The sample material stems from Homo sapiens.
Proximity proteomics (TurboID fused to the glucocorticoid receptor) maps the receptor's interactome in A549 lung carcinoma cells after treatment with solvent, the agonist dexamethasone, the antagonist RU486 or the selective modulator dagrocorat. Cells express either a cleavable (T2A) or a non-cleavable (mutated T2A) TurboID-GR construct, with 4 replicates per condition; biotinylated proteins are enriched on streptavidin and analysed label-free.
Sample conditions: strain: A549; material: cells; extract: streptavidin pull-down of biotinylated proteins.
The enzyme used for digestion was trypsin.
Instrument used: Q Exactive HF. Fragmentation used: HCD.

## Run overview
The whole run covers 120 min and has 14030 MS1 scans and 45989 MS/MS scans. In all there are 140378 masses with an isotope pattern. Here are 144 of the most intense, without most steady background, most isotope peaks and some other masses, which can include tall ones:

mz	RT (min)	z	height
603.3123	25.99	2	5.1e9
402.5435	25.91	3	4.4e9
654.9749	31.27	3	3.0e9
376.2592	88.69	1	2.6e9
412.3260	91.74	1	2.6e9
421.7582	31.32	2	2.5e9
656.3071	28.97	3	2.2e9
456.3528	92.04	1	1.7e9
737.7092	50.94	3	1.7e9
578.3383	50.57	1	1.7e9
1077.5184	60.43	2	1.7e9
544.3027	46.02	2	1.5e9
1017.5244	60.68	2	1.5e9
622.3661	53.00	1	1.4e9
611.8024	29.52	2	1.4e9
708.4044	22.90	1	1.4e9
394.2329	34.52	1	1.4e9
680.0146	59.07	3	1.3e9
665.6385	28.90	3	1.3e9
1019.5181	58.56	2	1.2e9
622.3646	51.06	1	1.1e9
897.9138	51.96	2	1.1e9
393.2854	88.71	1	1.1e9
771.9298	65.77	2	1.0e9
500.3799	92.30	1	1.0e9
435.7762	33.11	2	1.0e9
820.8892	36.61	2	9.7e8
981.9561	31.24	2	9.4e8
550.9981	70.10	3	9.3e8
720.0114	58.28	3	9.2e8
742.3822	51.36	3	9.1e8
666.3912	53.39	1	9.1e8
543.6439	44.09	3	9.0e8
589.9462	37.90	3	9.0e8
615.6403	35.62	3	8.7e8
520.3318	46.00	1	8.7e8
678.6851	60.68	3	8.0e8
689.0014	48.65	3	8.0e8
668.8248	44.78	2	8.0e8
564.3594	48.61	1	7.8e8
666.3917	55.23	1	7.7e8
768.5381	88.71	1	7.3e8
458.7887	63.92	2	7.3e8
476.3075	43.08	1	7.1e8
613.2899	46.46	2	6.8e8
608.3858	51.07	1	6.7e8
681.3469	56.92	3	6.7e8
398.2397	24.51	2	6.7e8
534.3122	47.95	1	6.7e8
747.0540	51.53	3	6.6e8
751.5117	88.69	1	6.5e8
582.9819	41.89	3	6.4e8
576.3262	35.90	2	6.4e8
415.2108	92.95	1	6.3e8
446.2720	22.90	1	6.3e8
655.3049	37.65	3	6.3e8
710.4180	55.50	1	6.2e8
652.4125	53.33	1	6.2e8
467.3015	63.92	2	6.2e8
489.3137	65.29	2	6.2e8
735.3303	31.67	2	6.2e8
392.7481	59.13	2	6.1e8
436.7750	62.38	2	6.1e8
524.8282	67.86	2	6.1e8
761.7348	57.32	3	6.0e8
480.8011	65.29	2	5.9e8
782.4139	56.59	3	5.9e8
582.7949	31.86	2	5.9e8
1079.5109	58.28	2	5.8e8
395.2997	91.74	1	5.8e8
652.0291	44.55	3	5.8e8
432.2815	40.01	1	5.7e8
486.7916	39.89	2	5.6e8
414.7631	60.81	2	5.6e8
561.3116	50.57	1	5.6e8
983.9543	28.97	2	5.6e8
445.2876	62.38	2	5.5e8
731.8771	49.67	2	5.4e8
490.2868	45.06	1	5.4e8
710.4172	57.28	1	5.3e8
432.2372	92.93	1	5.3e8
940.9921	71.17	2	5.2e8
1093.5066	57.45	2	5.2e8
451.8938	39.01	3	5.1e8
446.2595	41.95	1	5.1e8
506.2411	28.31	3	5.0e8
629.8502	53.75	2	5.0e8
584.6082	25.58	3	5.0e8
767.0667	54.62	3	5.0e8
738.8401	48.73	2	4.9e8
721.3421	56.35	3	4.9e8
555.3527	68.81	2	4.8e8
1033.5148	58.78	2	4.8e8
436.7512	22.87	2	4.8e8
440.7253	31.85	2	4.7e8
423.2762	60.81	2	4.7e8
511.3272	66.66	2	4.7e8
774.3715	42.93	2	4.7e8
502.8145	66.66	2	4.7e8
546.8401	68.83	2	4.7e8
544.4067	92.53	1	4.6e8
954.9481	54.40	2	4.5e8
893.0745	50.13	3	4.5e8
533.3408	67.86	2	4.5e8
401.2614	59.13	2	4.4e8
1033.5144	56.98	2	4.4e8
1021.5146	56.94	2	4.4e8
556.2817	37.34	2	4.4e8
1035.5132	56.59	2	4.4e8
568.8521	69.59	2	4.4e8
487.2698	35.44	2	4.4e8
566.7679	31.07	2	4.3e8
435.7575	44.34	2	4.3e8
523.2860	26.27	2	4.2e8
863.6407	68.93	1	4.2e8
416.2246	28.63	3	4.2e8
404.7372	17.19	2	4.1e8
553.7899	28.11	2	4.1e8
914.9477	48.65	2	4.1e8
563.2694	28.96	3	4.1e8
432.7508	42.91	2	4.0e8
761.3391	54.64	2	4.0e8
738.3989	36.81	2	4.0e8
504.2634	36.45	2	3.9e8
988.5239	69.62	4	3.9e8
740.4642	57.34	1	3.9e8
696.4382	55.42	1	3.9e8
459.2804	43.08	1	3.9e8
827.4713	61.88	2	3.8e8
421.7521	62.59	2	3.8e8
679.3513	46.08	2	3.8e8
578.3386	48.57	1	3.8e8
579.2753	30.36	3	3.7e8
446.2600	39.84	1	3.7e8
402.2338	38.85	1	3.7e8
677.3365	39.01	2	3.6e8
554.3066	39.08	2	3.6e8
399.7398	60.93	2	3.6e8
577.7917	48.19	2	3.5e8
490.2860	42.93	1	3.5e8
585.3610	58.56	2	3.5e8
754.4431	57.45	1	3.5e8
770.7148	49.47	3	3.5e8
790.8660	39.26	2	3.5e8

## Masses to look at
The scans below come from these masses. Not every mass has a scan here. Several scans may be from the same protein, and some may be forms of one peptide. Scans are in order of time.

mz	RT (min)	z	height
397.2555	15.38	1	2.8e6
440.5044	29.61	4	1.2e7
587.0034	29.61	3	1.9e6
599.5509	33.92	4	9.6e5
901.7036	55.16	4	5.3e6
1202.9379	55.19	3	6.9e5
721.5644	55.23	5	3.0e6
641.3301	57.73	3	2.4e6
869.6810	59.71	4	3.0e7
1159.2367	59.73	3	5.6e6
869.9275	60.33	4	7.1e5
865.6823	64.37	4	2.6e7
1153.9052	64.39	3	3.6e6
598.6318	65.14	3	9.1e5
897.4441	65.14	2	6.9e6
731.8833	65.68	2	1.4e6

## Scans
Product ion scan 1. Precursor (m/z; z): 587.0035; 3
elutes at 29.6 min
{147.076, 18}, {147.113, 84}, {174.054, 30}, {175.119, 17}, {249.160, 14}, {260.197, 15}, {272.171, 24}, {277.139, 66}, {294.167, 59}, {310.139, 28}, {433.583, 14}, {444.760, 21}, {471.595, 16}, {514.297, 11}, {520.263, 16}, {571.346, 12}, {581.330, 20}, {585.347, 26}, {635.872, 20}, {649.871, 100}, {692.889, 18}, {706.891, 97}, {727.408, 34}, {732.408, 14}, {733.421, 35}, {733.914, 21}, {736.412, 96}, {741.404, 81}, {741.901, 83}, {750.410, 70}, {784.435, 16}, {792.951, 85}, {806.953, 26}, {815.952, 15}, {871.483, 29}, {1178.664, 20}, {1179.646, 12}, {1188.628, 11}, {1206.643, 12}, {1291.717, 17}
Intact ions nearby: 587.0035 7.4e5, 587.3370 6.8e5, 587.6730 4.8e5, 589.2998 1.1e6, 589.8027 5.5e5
Possible identities: {"HRPELVRPALENSLK": "confident"}
Source protein: Aldo-keto reductase family 1 member C3 (AKR1C3, P42330)
Fragment ions:
147.113  y1
260.197  y2
277.139  b2-NH3
294.167  b2
444.760  b7++
514.297  y9++
520.263  b4
581.330  precursor-NH3+++
585.347  b10++
649.871  b11++
706.891  b12++
732.408  b6
733.421  y13++
741.404  b13-H2O++
741.901  b13-NH3++
750.410  b13++
806.953  b14++
871.483  y8

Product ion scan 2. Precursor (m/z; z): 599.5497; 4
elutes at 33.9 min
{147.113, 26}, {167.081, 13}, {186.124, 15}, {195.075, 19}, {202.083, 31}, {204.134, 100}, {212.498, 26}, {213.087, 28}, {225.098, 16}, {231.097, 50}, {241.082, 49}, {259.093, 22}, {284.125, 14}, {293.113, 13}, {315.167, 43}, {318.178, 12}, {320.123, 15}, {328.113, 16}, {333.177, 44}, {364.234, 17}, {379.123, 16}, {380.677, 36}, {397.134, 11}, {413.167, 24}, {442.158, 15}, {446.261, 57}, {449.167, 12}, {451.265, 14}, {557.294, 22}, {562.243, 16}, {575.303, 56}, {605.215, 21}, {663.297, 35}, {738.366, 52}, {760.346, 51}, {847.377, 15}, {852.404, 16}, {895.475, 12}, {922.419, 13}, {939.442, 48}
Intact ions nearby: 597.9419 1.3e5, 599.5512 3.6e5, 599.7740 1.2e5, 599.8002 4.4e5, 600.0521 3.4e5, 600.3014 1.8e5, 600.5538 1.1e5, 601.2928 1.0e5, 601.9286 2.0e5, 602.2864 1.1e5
Possible identities: {"LIHSPM[+15.9949]SLKPGEELSPTDENGK": "probable"}
Source protein: Aldo-keto reductase family 1 member C3 (AKR1C3, P42330)
Fragment ions:
147.113  y1
186.124  y2-H2O
204.134  y2
284.125  internal PGE
318.178  y3
364.234  b3
380.677  y7++
413.167  internal PGEE
451.265  b4
562.243  y5
663.297  y6
760.346  y7
847.377  y8
895.475  b8

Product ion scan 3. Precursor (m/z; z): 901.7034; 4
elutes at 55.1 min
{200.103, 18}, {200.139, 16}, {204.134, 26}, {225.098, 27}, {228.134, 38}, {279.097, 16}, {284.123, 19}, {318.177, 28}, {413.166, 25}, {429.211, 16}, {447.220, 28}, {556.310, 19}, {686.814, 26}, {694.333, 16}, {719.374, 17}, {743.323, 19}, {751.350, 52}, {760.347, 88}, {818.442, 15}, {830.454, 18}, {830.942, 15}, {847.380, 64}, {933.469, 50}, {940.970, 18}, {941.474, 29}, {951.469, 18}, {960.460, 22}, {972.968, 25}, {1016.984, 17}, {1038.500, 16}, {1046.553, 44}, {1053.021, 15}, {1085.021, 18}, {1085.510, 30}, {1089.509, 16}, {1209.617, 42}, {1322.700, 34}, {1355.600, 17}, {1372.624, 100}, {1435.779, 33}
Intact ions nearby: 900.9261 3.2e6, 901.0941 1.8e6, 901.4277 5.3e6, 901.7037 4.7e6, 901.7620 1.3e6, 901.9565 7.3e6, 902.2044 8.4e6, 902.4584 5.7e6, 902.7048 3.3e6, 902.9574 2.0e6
Against scan 2, this peptide measures about 1208.61 Da heavier. Recurring here: that scan's y2, y3, y7 and y8.
Possible identities: {"KAQLDYVDLYLIHSPM[+15.9949]SLKPGEELSPTDENGK": "confident"}
Source protein: Aldo-keto reductase family 1 member C3 (AKR1C3, P42330)
Fragment ions:
200.103  internal AQ
200.139  b2
204.134  y2
225.098  internal HS
279.097  internal DY
284.123  internal PGE
318.177  y3
413.166  internal PGEE
429.211  y4-H2O
447.220  y4
556.310  b5
686.814  y13++
719.374  b6
743.323  y7-NH3
760.347  y7
818.442  b7
847.380  y8
933.469  b8
940.970  y18-CH4SO++
941.474  y18-CH4SO++ 13C
960.460  y9
972.968  y18++
1046.553  b9
1085.021  y20++
1089.509  y10
1209.617  b10
1322.700  b11
1355.600  y13-NH3
1372.624  y13
1435.779  b12

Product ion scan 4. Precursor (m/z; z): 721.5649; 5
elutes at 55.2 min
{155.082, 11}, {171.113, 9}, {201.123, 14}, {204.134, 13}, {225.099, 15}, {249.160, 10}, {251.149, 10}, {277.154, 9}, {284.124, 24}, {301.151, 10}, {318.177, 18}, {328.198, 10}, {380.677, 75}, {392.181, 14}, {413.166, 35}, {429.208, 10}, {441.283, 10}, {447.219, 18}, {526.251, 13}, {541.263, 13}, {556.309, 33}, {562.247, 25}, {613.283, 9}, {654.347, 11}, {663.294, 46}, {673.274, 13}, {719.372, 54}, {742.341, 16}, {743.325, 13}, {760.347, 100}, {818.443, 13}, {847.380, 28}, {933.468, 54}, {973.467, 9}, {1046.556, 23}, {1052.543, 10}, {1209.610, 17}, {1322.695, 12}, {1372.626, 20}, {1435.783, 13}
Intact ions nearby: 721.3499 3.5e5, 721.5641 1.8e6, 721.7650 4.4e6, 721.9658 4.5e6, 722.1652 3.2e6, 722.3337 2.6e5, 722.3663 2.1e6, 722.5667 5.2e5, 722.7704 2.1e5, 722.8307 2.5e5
Same neutral mass as scan 3, in a different charge state and at about the same time. Shared peaks include that scan's b11, b12, y2, y3, y4, y7, y8 and y13.
Possible identities: {"KAQLDYVDLYLIHSPM[+15.9949]SLKPGEELSPTDENGK": "confident"}
Source protein: Aldo-keto reductase family 1 member C3 (AKR1C3, P42330)
Fragment ions:
155.082  internal PG
201.123  internal SL
204.134  y2
225.099  internal HS
249.160  internal LY-CO
251.149  internal IH
277.154  internal LY
284.124  internal PGE
301.151  y3-NH3
318.177  y3
328.198  b3
380.677  y7++
392.181  internal LDY
413.166  internal PGEE
429.208  y4-H2O
441.283  b4
447.219  y4
526.251  internal PGEEL
556.309  b5
562.247  y5
613.283  internal PGEELS
663.294  y6
719.372  b6
742.341  y7-H2O
743.325  y7-NH3
760.347  y7
818.443  b7
847.380  y8
933.468  b8
1046.556  b9
1052.543  b18++
1209.610  b10
1322.695  b11
1372.626  y13
1435.783  b12

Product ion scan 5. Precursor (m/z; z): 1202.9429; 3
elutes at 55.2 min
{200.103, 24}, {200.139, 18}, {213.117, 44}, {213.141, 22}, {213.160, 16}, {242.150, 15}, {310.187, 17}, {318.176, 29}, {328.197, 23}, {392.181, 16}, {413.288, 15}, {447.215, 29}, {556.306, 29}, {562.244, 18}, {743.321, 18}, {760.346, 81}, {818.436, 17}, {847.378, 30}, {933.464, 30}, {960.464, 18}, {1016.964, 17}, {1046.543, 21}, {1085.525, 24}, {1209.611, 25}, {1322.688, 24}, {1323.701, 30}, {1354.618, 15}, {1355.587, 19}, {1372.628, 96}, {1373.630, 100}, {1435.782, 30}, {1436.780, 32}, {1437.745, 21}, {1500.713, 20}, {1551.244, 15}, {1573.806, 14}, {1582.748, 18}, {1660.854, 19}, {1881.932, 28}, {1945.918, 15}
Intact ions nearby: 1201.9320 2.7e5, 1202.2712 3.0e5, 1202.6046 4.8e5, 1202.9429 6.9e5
Possible identities: {"KAQLDYVDLYLIHSPM[+15.9949]SLKPGEELSPTDENGK at M+3": "probable"}
Source protein: Aldo-keto reductase family 1 member C3 (AKR1C3, P42330)
Fragment ions:
200.103  internal AQ
200.139  b2
242.150  internal QL
310.187  b3-H2O
318.176  y3
328.197  b3
392.181  internal LDY
447.215  y4
556.306  b5
562.244  y5
743.321  y7-NH3
760.346  y7
818.436  b7
847.378  y8
933.464  b8
960.464  y9
1046.543  b9
1209.611  b10
1322.688  b11
1323.701  b11 13C
1354.618  y13-H2O
1355.587  y13-NH3
1372.628  y13
1373.630  y13 13C
1435.782  b12
1436.780  b12 13C
1500.713  y14

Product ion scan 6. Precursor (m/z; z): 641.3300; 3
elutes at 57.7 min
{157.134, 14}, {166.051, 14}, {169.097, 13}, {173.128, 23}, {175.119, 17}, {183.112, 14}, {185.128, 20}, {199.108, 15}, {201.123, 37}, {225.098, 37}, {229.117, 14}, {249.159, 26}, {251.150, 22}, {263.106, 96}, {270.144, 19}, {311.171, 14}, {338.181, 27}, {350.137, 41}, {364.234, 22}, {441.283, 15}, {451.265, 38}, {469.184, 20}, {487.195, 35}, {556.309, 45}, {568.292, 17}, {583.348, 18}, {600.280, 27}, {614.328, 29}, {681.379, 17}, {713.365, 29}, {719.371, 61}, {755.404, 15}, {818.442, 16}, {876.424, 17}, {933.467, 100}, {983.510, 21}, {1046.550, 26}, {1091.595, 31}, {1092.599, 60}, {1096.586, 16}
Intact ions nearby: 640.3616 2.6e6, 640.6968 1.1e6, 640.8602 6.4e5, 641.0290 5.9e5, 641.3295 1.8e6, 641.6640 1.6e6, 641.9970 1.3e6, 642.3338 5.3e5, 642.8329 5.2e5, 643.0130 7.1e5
Compared with scan 3, this peptide measures about 1681.82 Da lighter. The peaks in common include scan 3's b5, b6, b7, b8 and b9.
Possible identities: {"KAQLDYVDLYLIHSPM[+15.9949]": "confident"}
Source protein: Aldo-keto reductase family 1 member C3 (AKR1C3, P42330)
Fragment ions:
166.051  y1
183.112  b2-NH3
199.108  y2-CH4SO
201.123  internal LD-CO
225.098  internal HS
229.117  internal LD
251.150  internal IH
263.106  y2
270.144  b5-NH3++
311.171  b3-NH3
338.181  internal IHS
350.137  y3
364.234  internal LIH
441.283  b4
451.265  internal LIHS
469.184  y4-H2O
487.195  y4
556.309  b5
600.280  y5
713.365  y6
719.371  b6
818.442  b7
876.424  y7
933.467  b8
1046.550  b9

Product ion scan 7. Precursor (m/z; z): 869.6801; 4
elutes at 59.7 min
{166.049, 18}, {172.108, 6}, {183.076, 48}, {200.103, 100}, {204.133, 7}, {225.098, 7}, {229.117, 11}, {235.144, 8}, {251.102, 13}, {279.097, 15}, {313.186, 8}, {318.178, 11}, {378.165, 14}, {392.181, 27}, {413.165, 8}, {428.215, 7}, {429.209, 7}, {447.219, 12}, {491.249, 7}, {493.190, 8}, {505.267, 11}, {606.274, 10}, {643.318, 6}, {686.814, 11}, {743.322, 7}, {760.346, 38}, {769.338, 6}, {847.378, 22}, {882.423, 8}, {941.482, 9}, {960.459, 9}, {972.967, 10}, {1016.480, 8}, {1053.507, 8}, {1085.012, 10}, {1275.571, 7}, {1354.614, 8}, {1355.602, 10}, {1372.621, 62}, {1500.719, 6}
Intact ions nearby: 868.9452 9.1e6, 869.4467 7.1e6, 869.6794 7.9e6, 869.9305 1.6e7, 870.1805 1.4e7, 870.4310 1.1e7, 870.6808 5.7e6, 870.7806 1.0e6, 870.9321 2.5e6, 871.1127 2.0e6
Against scan 3, the neutral mass is about 128.09 Da lighter. Shared peaks include that scan's y4, y7, y8, y9, y13, y13++, y18++ and y20++. Moved by the same mass: that scan's b5 to 428.215 (b4 here).
Possible identities: {"AQLDYVDLYLIHSPM[+15.9949]SLKPGEELSPTDENGK": "confident"}
Source protein: Aldo-keto reductase family 1 member C3 (AKR1C3, P42330)
Fragment ions:
172.108  a2
183.076  b2-NH3
200.103  b2
204.133  y2
225.098  internal HS
229.117  internal LD
251.102  internal DY-CO
279.097  internal DY
313.186  b3
318.178  y3
378.165  internal DYV
392.181  internal LDY
413.165  internal PGEE
428.215  b4
429.209  y4-H2O
447.219  y4
491.249  internal LDYV
493.190  internal DYVD
505.267  internal DLYL
686.814  y13++
743.322  y7-NH3
760.346  y7
847.378  y8
960.459  y9
972.967  y18++
1016.480  y19++
1053.507  b28+++
1085.012  y20++
1275.571  y12
1354.614  y13-H2O
1355.602  y13-NH3
1372.621  y13
1500.719  y14

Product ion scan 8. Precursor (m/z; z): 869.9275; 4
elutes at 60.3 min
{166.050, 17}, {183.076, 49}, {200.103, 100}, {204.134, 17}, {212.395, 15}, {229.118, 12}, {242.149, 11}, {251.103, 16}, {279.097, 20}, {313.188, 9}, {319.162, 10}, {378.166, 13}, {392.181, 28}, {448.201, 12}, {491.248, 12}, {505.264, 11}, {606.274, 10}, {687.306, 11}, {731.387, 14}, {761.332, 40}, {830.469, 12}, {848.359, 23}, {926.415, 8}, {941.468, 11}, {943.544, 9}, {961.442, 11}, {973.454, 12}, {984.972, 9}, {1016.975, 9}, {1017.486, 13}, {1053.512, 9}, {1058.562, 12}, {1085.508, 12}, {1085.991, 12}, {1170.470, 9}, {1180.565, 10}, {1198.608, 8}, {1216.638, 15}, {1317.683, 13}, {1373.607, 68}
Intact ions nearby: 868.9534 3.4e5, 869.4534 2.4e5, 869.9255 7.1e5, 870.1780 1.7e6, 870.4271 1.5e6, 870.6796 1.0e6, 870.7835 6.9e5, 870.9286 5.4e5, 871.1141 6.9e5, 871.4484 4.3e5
Against scan 7, the neutral mass is about 0.99 Da heavier. Recurring here: scan 7's b2, b3, b28+++ and y2. Moved by the same mass: that scan's y3 to 319.162, y4 to 448.201, y7 to 761.332, y8 to 848.359, y9 to 961.442.
Possible identities: {"AQLDYVDLYLIHSPM[+15.9949]SLKPGEELSPTDEN[+0.9840]GK": "probable"}
Source protein: Aldo-keto reductase family 1 member C3 (AKR1C3, P42330)
Fragment ions:
183.076  b2-NH3
200.103  b2
204.134  y2
229.118  internal LD
242.149  internal QL
251.103  internal DY-CO
279.097  internal DY
313.188  b3
319.162  y3
378.166  internal DYV
392.181  internal LDY
448.201  y4
491.248  internal LDYV
505.264  internal DLYL
687.306  y13++
761.332  y7
848.359  y8
961.442  y9
973.454  y18++
984.972  y19-CH4SO++
1016.975  y19++
1053.512  b28+++
1085.508  y20++
1373.607  y13

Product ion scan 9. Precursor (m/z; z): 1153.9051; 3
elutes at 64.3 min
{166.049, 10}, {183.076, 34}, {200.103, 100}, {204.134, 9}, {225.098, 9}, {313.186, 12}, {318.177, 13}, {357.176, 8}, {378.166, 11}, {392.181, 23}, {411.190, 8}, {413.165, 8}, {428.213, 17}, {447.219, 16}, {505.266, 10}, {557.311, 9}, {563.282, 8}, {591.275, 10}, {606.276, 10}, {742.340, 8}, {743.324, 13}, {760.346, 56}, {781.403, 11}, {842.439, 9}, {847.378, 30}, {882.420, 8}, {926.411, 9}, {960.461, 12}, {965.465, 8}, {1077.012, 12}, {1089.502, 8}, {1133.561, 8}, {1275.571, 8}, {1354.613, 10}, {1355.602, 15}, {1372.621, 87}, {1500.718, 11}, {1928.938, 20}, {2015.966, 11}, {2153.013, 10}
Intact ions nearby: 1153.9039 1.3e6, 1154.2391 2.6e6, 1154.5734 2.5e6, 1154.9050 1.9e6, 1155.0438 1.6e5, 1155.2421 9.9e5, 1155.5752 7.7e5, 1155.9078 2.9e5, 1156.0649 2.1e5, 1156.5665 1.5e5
Compared with scan 7, this peptide measures about 16.00 Da lighter. Shared peaks include scan 7's y3, y4, y7, y8, y9, y12, y13 and y14. Moved by the same mass, divided by the ion's charge: that scan's y20++ to 1077.012.
Possible identities: {"AQLDYVDLYLIHSPMSLKPGEELSPTDENGK": "confident"}
Source protein: Aldo-keto reductase family 1 member C3 (AKR1C3, P42330)
Fragment ions:
183.076  b2-NH3
200.103  b2
204.134  y2
225.098  internal HS
313.186  b3
318.177  y3
357.176  internal QLD
378.166  internal DYV
392.181  internal LDY
411.190  b4-NH3
413.165  internal PGEE
428.213  b4
447.219  y4
505.266  internal DLYL
557.311  internal PMSLK
563.282  a5
591.275  b5
742.340  y7-H2O
743.324  y7-NH3
760.346  y7
847.378  y8
960.461  y9
1077.012  y20++
1089.502  y10
1133.561  y21++
1275.571  y12
1354.613  y13-H2O
1355.602  y13-NH3
1372.621  y13
1500.718  y14
1928.938  y18
2015.966  y19
2153.013  y20

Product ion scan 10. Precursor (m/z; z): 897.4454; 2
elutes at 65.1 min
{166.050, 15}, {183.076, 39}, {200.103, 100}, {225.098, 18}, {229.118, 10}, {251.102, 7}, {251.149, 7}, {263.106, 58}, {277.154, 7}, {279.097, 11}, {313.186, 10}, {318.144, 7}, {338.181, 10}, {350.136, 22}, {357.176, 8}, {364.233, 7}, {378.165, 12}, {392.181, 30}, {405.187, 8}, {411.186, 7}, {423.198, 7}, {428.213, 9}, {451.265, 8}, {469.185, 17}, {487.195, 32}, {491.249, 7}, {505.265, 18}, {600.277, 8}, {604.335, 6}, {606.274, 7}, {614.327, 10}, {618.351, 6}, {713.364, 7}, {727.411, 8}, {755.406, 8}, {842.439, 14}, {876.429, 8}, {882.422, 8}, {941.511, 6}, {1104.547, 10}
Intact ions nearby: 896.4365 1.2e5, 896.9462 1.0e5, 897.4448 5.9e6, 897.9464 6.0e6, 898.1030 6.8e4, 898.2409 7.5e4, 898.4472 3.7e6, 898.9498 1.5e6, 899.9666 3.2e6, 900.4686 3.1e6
Against scan 6, the neutral mass is about 128.09 Da lighter. Recurring here: scan 6's y1, y2, y3, y4, y5, y6 and y7. Moved by the same mass: scan 6's b4 to 313.186 (b3 here), b5 to 428.213 (b4 here).
Possible identities: {"AQLDYVDLYLIHSPM[+15.9949]": "confident"}
Source protein: Aldo-keto reductase family 1 member C3 (AKR1C3, P42330)
Fragment ions:
166.050  y1
183.076  b2-NH3
200.103  b2
225.098  internal HS
229.118  internal LD
251.102  internal DY-CO
251.149  internal IH
263.106  y2
277.154  internal LY
279.097  internal DY
313.186  b3
338.181  internal IHS
350.136  y3
357.176  internal QLD
364.233  internal LIH
378.165  internal DYV
392.181  internal LDY
411.186  b4-NH3
423.198  y4-CH4SO
428.213  b4
451.265  internal LIHS
469.185  y4-H2O
487.195  y4
491.249  internal LDYV
505.265  internal DLYL
600.277  y5
713.364  y6
876.429  y7
1104.547  y9

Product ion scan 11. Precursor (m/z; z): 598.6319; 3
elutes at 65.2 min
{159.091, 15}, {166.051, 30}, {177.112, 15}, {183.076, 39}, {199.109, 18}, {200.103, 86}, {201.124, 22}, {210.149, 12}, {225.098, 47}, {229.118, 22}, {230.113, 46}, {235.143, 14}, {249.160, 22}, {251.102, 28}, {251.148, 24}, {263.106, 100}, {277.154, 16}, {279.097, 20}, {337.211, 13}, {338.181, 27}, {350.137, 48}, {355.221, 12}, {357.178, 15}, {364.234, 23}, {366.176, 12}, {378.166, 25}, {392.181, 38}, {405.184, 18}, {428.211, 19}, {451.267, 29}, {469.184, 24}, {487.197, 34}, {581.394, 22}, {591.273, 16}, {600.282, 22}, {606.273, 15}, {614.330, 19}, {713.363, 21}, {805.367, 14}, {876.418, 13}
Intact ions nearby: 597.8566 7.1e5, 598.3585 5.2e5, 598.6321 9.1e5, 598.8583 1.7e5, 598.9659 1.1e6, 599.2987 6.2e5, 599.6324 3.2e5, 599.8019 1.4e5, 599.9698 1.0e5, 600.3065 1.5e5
Same neutral mass as scan 10, at another charge and at about the same time. Recurring here: scan 10's b4, y1, y2, y3, y4, y5, y6 and y7.
Possible identities: {"AQLDYVDLYLIHSPM[+15.9949]": "confident"}
Source protein: Aldo-keto reductase family 1 member C3 (AKR1C3, P42330)
Fragment ions:
166.051  y1
183.076  b2-NH3
200.103  b2
201.124  internal LD-CO
225.098  internal HS
229.118  internal LD
249.160  internal LY-CO
251.102  internal DY-CO
251.148  internal IH
263.106  y2
277.154  internal LY
279.097  internal DY
338.181  internal IHS
350.137  y3
357.178  internal QLD
364.234  internal LIH
378.166  internal DYV
392.181  internal LDY
428.211  b4
451.267  internal LIHS
469.184  y4-H2O
487.197  y4
591.273  b5
600.282  y5
713.363  y6
805.367  b7
876.418  y7

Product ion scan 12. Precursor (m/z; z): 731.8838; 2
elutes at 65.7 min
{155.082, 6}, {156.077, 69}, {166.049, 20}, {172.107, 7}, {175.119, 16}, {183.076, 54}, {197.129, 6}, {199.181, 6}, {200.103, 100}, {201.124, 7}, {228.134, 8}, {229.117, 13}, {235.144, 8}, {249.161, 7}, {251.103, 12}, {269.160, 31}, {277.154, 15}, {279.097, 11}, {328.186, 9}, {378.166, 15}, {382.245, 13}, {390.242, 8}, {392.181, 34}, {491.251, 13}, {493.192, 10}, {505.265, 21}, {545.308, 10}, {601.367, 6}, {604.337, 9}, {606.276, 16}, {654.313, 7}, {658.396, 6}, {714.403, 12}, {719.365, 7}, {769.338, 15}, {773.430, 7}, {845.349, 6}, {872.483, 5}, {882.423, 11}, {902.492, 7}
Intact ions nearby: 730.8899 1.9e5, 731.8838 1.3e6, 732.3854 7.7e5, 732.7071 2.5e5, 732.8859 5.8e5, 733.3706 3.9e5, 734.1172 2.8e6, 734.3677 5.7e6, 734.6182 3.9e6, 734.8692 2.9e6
Compared with scan 11, the neutral mass is about 331.12 Da lighter. Recurring here: that scan's b2. Moved by the same mass: scan 11's y4 to 156.077 (y1 here), y5 to 269.160 (y2 here), y6 to 382.245 (y3 here), y7 to 545.308 (y4 here).
Possible identities: {"AQLDYVDLYLIH": "confident"}
Source protein: Aldo-keto reductase family 1 member C3 (AKR1C3, P42330)
Fragment ions:
156.077  y1
172.107  a2
183.076  b2-NH3
200.103  b2
201.124  internal LD-CO
229.117  internal LD
249.161  internal LY-CO
251.103  internal DY-CO
269.160  y2
277.154  internal LY
279.097  internal DY
328.186  internal VDL
378.166  internal DYV
382.245  y3
392.181  internal LDY
491.251  internal LDYV
493.192  internal DYVD
505.265  internal DLYL
545.308  y4
658.396  y5
872.483  y7

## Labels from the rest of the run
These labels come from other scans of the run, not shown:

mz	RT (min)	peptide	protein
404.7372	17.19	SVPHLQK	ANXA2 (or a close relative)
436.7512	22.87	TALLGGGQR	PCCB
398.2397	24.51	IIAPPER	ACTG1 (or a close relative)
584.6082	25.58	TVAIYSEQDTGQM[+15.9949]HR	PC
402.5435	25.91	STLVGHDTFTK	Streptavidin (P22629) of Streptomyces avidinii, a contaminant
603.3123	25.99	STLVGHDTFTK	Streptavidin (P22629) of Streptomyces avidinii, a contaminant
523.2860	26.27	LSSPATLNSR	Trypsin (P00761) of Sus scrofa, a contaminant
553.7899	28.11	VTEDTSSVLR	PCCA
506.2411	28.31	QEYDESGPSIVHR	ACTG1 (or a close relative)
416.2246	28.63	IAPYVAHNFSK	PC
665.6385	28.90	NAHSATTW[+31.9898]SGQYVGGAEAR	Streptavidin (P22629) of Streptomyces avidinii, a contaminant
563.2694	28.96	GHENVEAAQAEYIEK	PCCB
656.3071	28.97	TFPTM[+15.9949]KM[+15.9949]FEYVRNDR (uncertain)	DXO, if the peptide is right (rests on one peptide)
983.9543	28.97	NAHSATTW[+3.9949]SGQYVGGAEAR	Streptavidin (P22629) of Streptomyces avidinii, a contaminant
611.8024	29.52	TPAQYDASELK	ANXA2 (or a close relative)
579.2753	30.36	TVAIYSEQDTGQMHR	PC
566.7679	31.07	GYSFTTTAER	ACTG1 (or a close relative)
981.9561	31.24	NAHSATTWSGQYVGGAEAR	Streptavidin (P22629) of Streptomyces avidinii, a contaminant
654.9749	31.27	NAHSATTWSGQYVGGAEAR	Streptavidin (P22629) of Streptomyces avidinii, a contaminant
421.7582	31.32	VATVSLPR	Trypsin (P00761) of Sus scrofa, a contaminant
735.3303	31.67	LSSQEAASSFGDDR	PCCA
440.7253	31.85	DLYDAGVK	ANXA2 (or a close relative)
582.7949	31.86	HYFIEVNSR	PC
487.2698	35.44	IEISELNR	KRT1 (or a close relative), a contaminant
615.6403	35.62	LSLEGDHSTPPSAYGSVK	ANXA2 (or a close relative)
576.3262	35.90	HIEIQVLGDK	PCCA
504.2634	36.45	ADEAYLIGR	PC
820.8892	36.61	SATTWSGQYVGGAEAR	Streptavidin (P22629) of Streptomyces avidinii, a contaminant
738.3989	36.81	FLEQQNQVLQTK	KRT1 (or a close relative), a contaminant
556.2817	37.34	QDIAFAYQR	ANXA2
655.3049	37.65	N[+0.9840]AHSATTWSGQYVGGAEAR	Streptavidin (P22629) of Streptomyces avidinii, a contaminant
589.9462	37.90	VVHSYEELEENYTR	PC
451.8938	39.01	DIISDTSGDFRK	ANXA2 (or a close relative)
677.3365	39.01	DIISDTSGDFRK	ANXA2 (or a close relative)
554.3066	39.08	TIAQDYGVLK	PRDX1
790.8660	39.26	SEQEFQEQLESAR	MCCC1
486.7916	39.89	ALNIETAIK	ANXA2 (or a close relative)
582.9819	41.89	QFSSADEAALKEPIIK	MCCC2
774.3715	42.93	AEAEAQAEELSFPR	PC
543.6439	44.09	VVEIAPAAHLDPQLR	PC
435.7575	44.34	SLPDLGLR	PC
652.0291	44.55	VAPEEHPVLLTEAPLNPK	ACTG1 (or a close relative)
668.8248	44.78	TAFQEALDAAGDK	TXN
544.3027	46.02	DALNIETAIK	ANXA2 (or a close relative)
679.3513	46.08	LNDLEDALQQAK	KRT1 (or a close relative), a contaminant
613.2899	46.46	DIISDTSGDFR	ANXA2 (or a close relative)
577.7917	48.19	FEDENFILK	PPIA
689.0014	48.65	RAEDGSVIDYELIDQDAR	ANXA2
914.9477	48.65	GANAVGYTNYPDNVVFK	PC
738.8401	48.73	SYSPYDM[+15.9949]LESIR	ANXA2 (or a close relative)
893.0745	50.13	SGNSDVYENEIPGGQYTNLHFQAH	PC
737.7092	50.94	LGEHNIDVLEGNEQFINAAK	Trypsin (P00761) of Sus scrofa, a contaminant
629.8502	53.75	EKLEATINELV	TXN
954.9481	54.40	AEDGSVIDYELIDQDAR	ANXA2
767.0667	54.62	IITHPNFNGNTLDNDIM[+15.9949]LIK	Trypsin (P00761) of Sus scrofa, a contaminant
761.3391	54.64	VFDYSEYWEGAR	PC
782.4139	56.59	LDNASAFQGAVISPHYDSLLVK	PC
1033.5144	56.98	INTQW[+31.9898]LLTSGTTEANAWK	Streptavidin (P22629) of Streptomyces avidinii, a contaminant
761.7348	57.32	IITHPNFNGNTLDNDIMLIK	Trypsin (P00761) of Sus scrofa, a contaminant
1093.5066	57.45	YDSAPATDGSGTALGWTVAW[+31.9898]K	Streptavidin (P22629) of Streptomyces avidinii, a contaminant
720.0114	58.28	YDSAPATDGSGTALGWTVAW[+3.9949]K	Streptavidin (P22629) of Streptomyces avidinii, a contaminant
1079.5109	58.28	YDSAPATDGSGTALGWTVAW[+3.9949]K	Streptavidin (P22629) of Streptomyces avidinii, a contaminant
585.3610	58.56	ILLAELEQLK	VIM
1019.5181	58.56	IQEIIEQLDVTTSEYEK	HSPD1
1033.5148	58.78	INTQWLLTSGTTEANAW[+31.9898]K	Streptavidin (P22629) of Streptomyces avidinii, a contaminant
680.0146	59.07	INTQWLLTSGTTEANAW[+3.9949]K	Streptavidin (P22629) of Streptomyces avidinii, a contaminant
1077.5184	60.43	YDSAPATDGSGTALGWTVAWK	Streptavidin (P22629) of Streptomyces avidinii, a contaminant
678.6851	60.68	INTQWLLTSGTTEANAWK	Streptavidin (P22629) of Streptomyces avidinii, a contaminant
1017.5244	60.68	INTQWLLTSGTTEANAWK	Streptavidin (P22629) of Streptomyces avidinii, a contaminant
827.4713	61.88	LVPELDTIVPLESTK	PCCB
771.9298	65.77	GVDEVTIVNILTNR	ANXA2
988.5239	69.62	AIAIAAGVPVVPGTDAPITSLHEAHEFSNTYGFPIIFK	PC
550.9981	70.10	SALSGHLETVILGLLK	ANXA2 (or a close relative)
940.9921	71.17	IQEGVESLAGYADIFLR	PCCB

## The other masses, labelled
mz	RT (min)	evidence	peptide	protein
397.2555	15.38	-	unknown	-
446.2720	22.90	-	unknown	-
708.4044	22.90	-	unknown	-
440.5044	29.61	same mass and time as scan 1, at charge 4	HRPELVRPALENSLK	AKR1C3
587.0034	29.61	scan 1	HRPELVRPALENSLK	AKR1C3
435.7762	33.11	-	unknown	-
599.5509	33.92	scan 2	LIHSPM[+15.9949]SLKPGEELSPTDENGK	AKR1C3
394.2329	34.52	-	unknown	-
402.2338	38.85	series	likely a PEG-type polymer or detergent, in a series 44.026 Da apart in neutral mass	-
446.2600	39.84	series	likely a PEG-type polymer or detergent, in a series 44.026 Da apart in neutral mass	-
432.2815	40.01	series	likely a PEG-type polymer or detergent, in a series 44.026 Da apart in neutral mass	-
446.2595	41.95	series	likely a PEG-type polymer or detergent, in a series 44.026 Da apart in neutral mass	-
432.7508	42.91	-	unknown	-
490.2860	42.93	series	likely a PEG-type polymer or detergent, in a series 44.026 Da apart in neutral mass	-
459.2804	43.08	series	likely a PEG-type polymer or detergent, in a series 44.026 Da apart in neutral mass	-
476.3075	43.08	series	likely a PEG-type polymer or detergent, in a series 44.026 Da apart in neutral mass	-
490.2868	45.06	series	likely a PEG-type polymer or detergent, in a series 44.026 Da apart in neutral mass	-
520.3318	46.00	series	likely a PEG-type polymer or detergent, in a series 44.026 Da apart in neutral mass	-
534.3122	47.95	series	likely a PEG-type polymer or detergent, in a series 44.026 Da apart in neutral mass	-
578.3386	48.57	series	likely a PEG-type polymer or detergent, in a series 44.026 Da apart in neutral mass	-
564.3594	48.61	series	likely a PEG-type polymer or detergent, in a series 44.026 Da apart in neutral mass	-
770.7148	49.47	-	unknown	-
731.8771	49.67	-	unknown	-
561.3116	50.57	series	likely a PEG-type polymer or detergent, in a series 44.026 Da apart in neutral mass	-
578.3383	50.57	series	likely a PEG-type polymer or detergent, in a series 44.026 Da apart in neutral mass	-
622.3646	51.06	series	likely a PEG-type polymer or detergent, in a series 44.026 Da apart in neutral mass	-
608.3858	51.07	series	likely a PEG-type polymer or detergent, in a series 44.026 Da apart in neutral mass	-
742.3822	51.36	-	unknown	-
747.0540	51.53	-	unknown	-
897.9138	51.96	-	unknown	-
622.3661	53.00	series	likely a PEG-type polymer or detergent, in a series 44.026 Da apart in neutral mass	-
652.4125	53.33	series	likely a PEG-type polymer or detergent, in a series 44.026 Da apart in neutral mass	-
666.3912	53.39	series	likely a PEG-type polymer or detergent, in a series 44.026 Da apart in neutral mass	-
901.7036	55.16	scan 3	KAQLDYVDLYLIHSPM[+15.9949]SLKPGEELSPTDENGK	AKR1C3
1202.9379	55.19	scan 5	KAQLDYVDLYLIHSPM[+15.9949]SLKPGEELSPTDENGK at M+3	AKR1C3
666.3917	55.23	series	likely a PEG-type polymer or detergent, in a series 44.026 Da apart in neutral mass	-
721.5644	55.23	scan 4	KAQLDYVDLYLIHSPM[+15.9949]SLKPGEELSPTDENGK	AKR1C3
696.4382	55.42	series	likely a PEG-type polymer or detergent, in a series 44.026 Da apart in neutral mass	-
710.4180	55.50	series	likely a PEG-type polymer or detergent, in a series 44.026 Da apart in neutral mass	-
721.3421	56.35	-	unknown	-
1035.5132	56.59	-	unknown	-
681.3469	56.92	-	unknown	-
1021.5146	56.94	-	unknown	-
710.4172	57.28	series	likely a PEG-type polymer or detergent, in a series 44.026 Da apart in neutral mass	-
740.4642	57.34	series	likely a PEG-type polymer or detergent, in a series 44.026 Da apart in neutral mass	-
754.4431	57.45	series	likely a PEG-type polymer or detergent, in a series 44.026 Da apart in neutral mass	-
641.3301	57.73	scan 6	KAQLDYVDLYLIHSPM[+15.9949]	AKR1C3
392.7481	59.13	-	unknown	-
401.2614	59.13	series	likely a PEG-type polymer or detergent, in a series 44.026 Da apart in neutral mass	-
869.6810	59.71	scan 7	AQLDYVDLYLIHSPM[+15.9949]SLKPGEELSPTDENGK	AKR1C3
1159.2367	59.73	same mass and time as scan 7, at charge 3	AQLDYVDLYLIHSPM[+15.9949]SLKPGEELSPTDENGK	AKR1C3
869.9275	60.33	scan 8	AQLDYVDLYLIHSPM[+15.9949]SLKPGEELSPTDEN[+0.9840]GK	AKR1C3
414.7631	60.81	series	likely a PEG-type polymer or detergent, in a series 44.026 Da apart in neutral mass	-
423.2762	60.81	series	likely a PEG-type polymer or detergent, in a series 44.026 Da apart in neutral mass	-
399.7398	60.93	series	likely a PEG-type polymer or detergent, in a series 44.026 Da apart in neutral mass	-
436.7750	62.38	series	likely a PEG-type polymer or detergent, in a series 44.026 Da apart in neutral mass	-
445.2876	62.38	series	likely a PEG-type polymer or detergent, in a series 44.026 Da apart in neutral mass	-
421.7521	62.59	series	likely a PEG-type polymer or detergent, in a series 44.026 Da apart in neutral mass	-
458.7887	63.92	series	likely a PEG-type polymer or detergent, in a series 44.026 Da apart in neutral mass	-
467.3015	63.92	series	likely a PEG-type polymer or detergent, in a series 44.026 Da apart in neutral mass	-
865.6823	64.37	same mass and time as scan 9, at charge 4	AQLDYVDLYLIHSPMSLKPGEELSPTDENGK	AKR1C3
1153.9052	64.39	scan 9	AQLDYVDLYLIHSPMSLKPGEELSPTDENGK	AKR1C3
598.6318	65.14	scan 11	AQLDYVDLYLIHSPM[+15.9949]	AKR1C3
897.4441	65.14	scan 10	AQLDYVDLYLIHSPM[+15.9949]	AKR1C3
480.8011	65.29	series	likely a PEG-type polymer or detergent, in a series 44.026 Da apart in neutral mass	-
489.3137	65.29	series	likely a PEG-type polymer or detergent, in a series 44.026 Da apart in neutral mass	-
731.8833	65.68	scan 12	AQLDYVDLYLIH	AKR1C3
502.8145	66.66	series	likely a PEG-type polymer or detergent, in a series 44.026 Da apart in neutral mass	-
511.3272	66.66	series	likely a PEG-type polymer or detergent, in a series 44.026 Da apart in neutral mass	-
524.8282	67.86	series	likely a PEG-type polymer or detergent, in a series 44.026 Da apart in neutral mass	-
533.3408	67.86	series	likely a PEG-type polymer or detergent, in a series 44.026 Da apart in neutral mass	-
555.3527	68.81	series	likely a PEG-type polymer or detergent, in a series 44.026 Da apart in neutral mass	-
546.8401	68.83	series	likely a PEG-type polymer or detergent, in a series 44.026 Da apart in neutral mass	-
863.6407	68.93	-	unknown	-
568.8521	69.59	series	likely a PEG-type polymer or detergent, in a series 44.026 Da apart in neutral mass	-
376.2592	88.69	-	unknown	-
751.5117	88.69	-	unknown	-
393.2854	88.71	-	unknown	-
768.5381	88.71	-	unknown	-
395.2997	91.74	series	likely a PEG-type polymer or detergent, in a series 44.026 Da apart in neutral mass	-
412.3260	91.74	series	likely a PEG-type polymer or detergent, in a series 44.026 Da apart in neutral mass	-
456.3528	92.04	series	likely a PEG-type polymer or detergent, in a series 44.026 Da apart in neutral mass	-
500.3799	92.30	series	likely a PEG-type polymer or detergent, in a series 44.026 Da apart in neutral mass	-
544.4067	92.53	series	likely a PEG-type polymer or detergent, in a series 44.026 Da apart in neutral mass	-
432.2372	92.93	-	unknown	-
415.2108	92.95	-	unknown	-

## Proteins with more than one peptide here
- Scans 1, 2, 3, 4, 5, 6, 7, 8, 9, 10, 11 and 12: 7 peptides of Aldo-keto reductase family 1 member C3 (AKR1C3, P42330). These scans cover residues 90-136 of its 323 residues.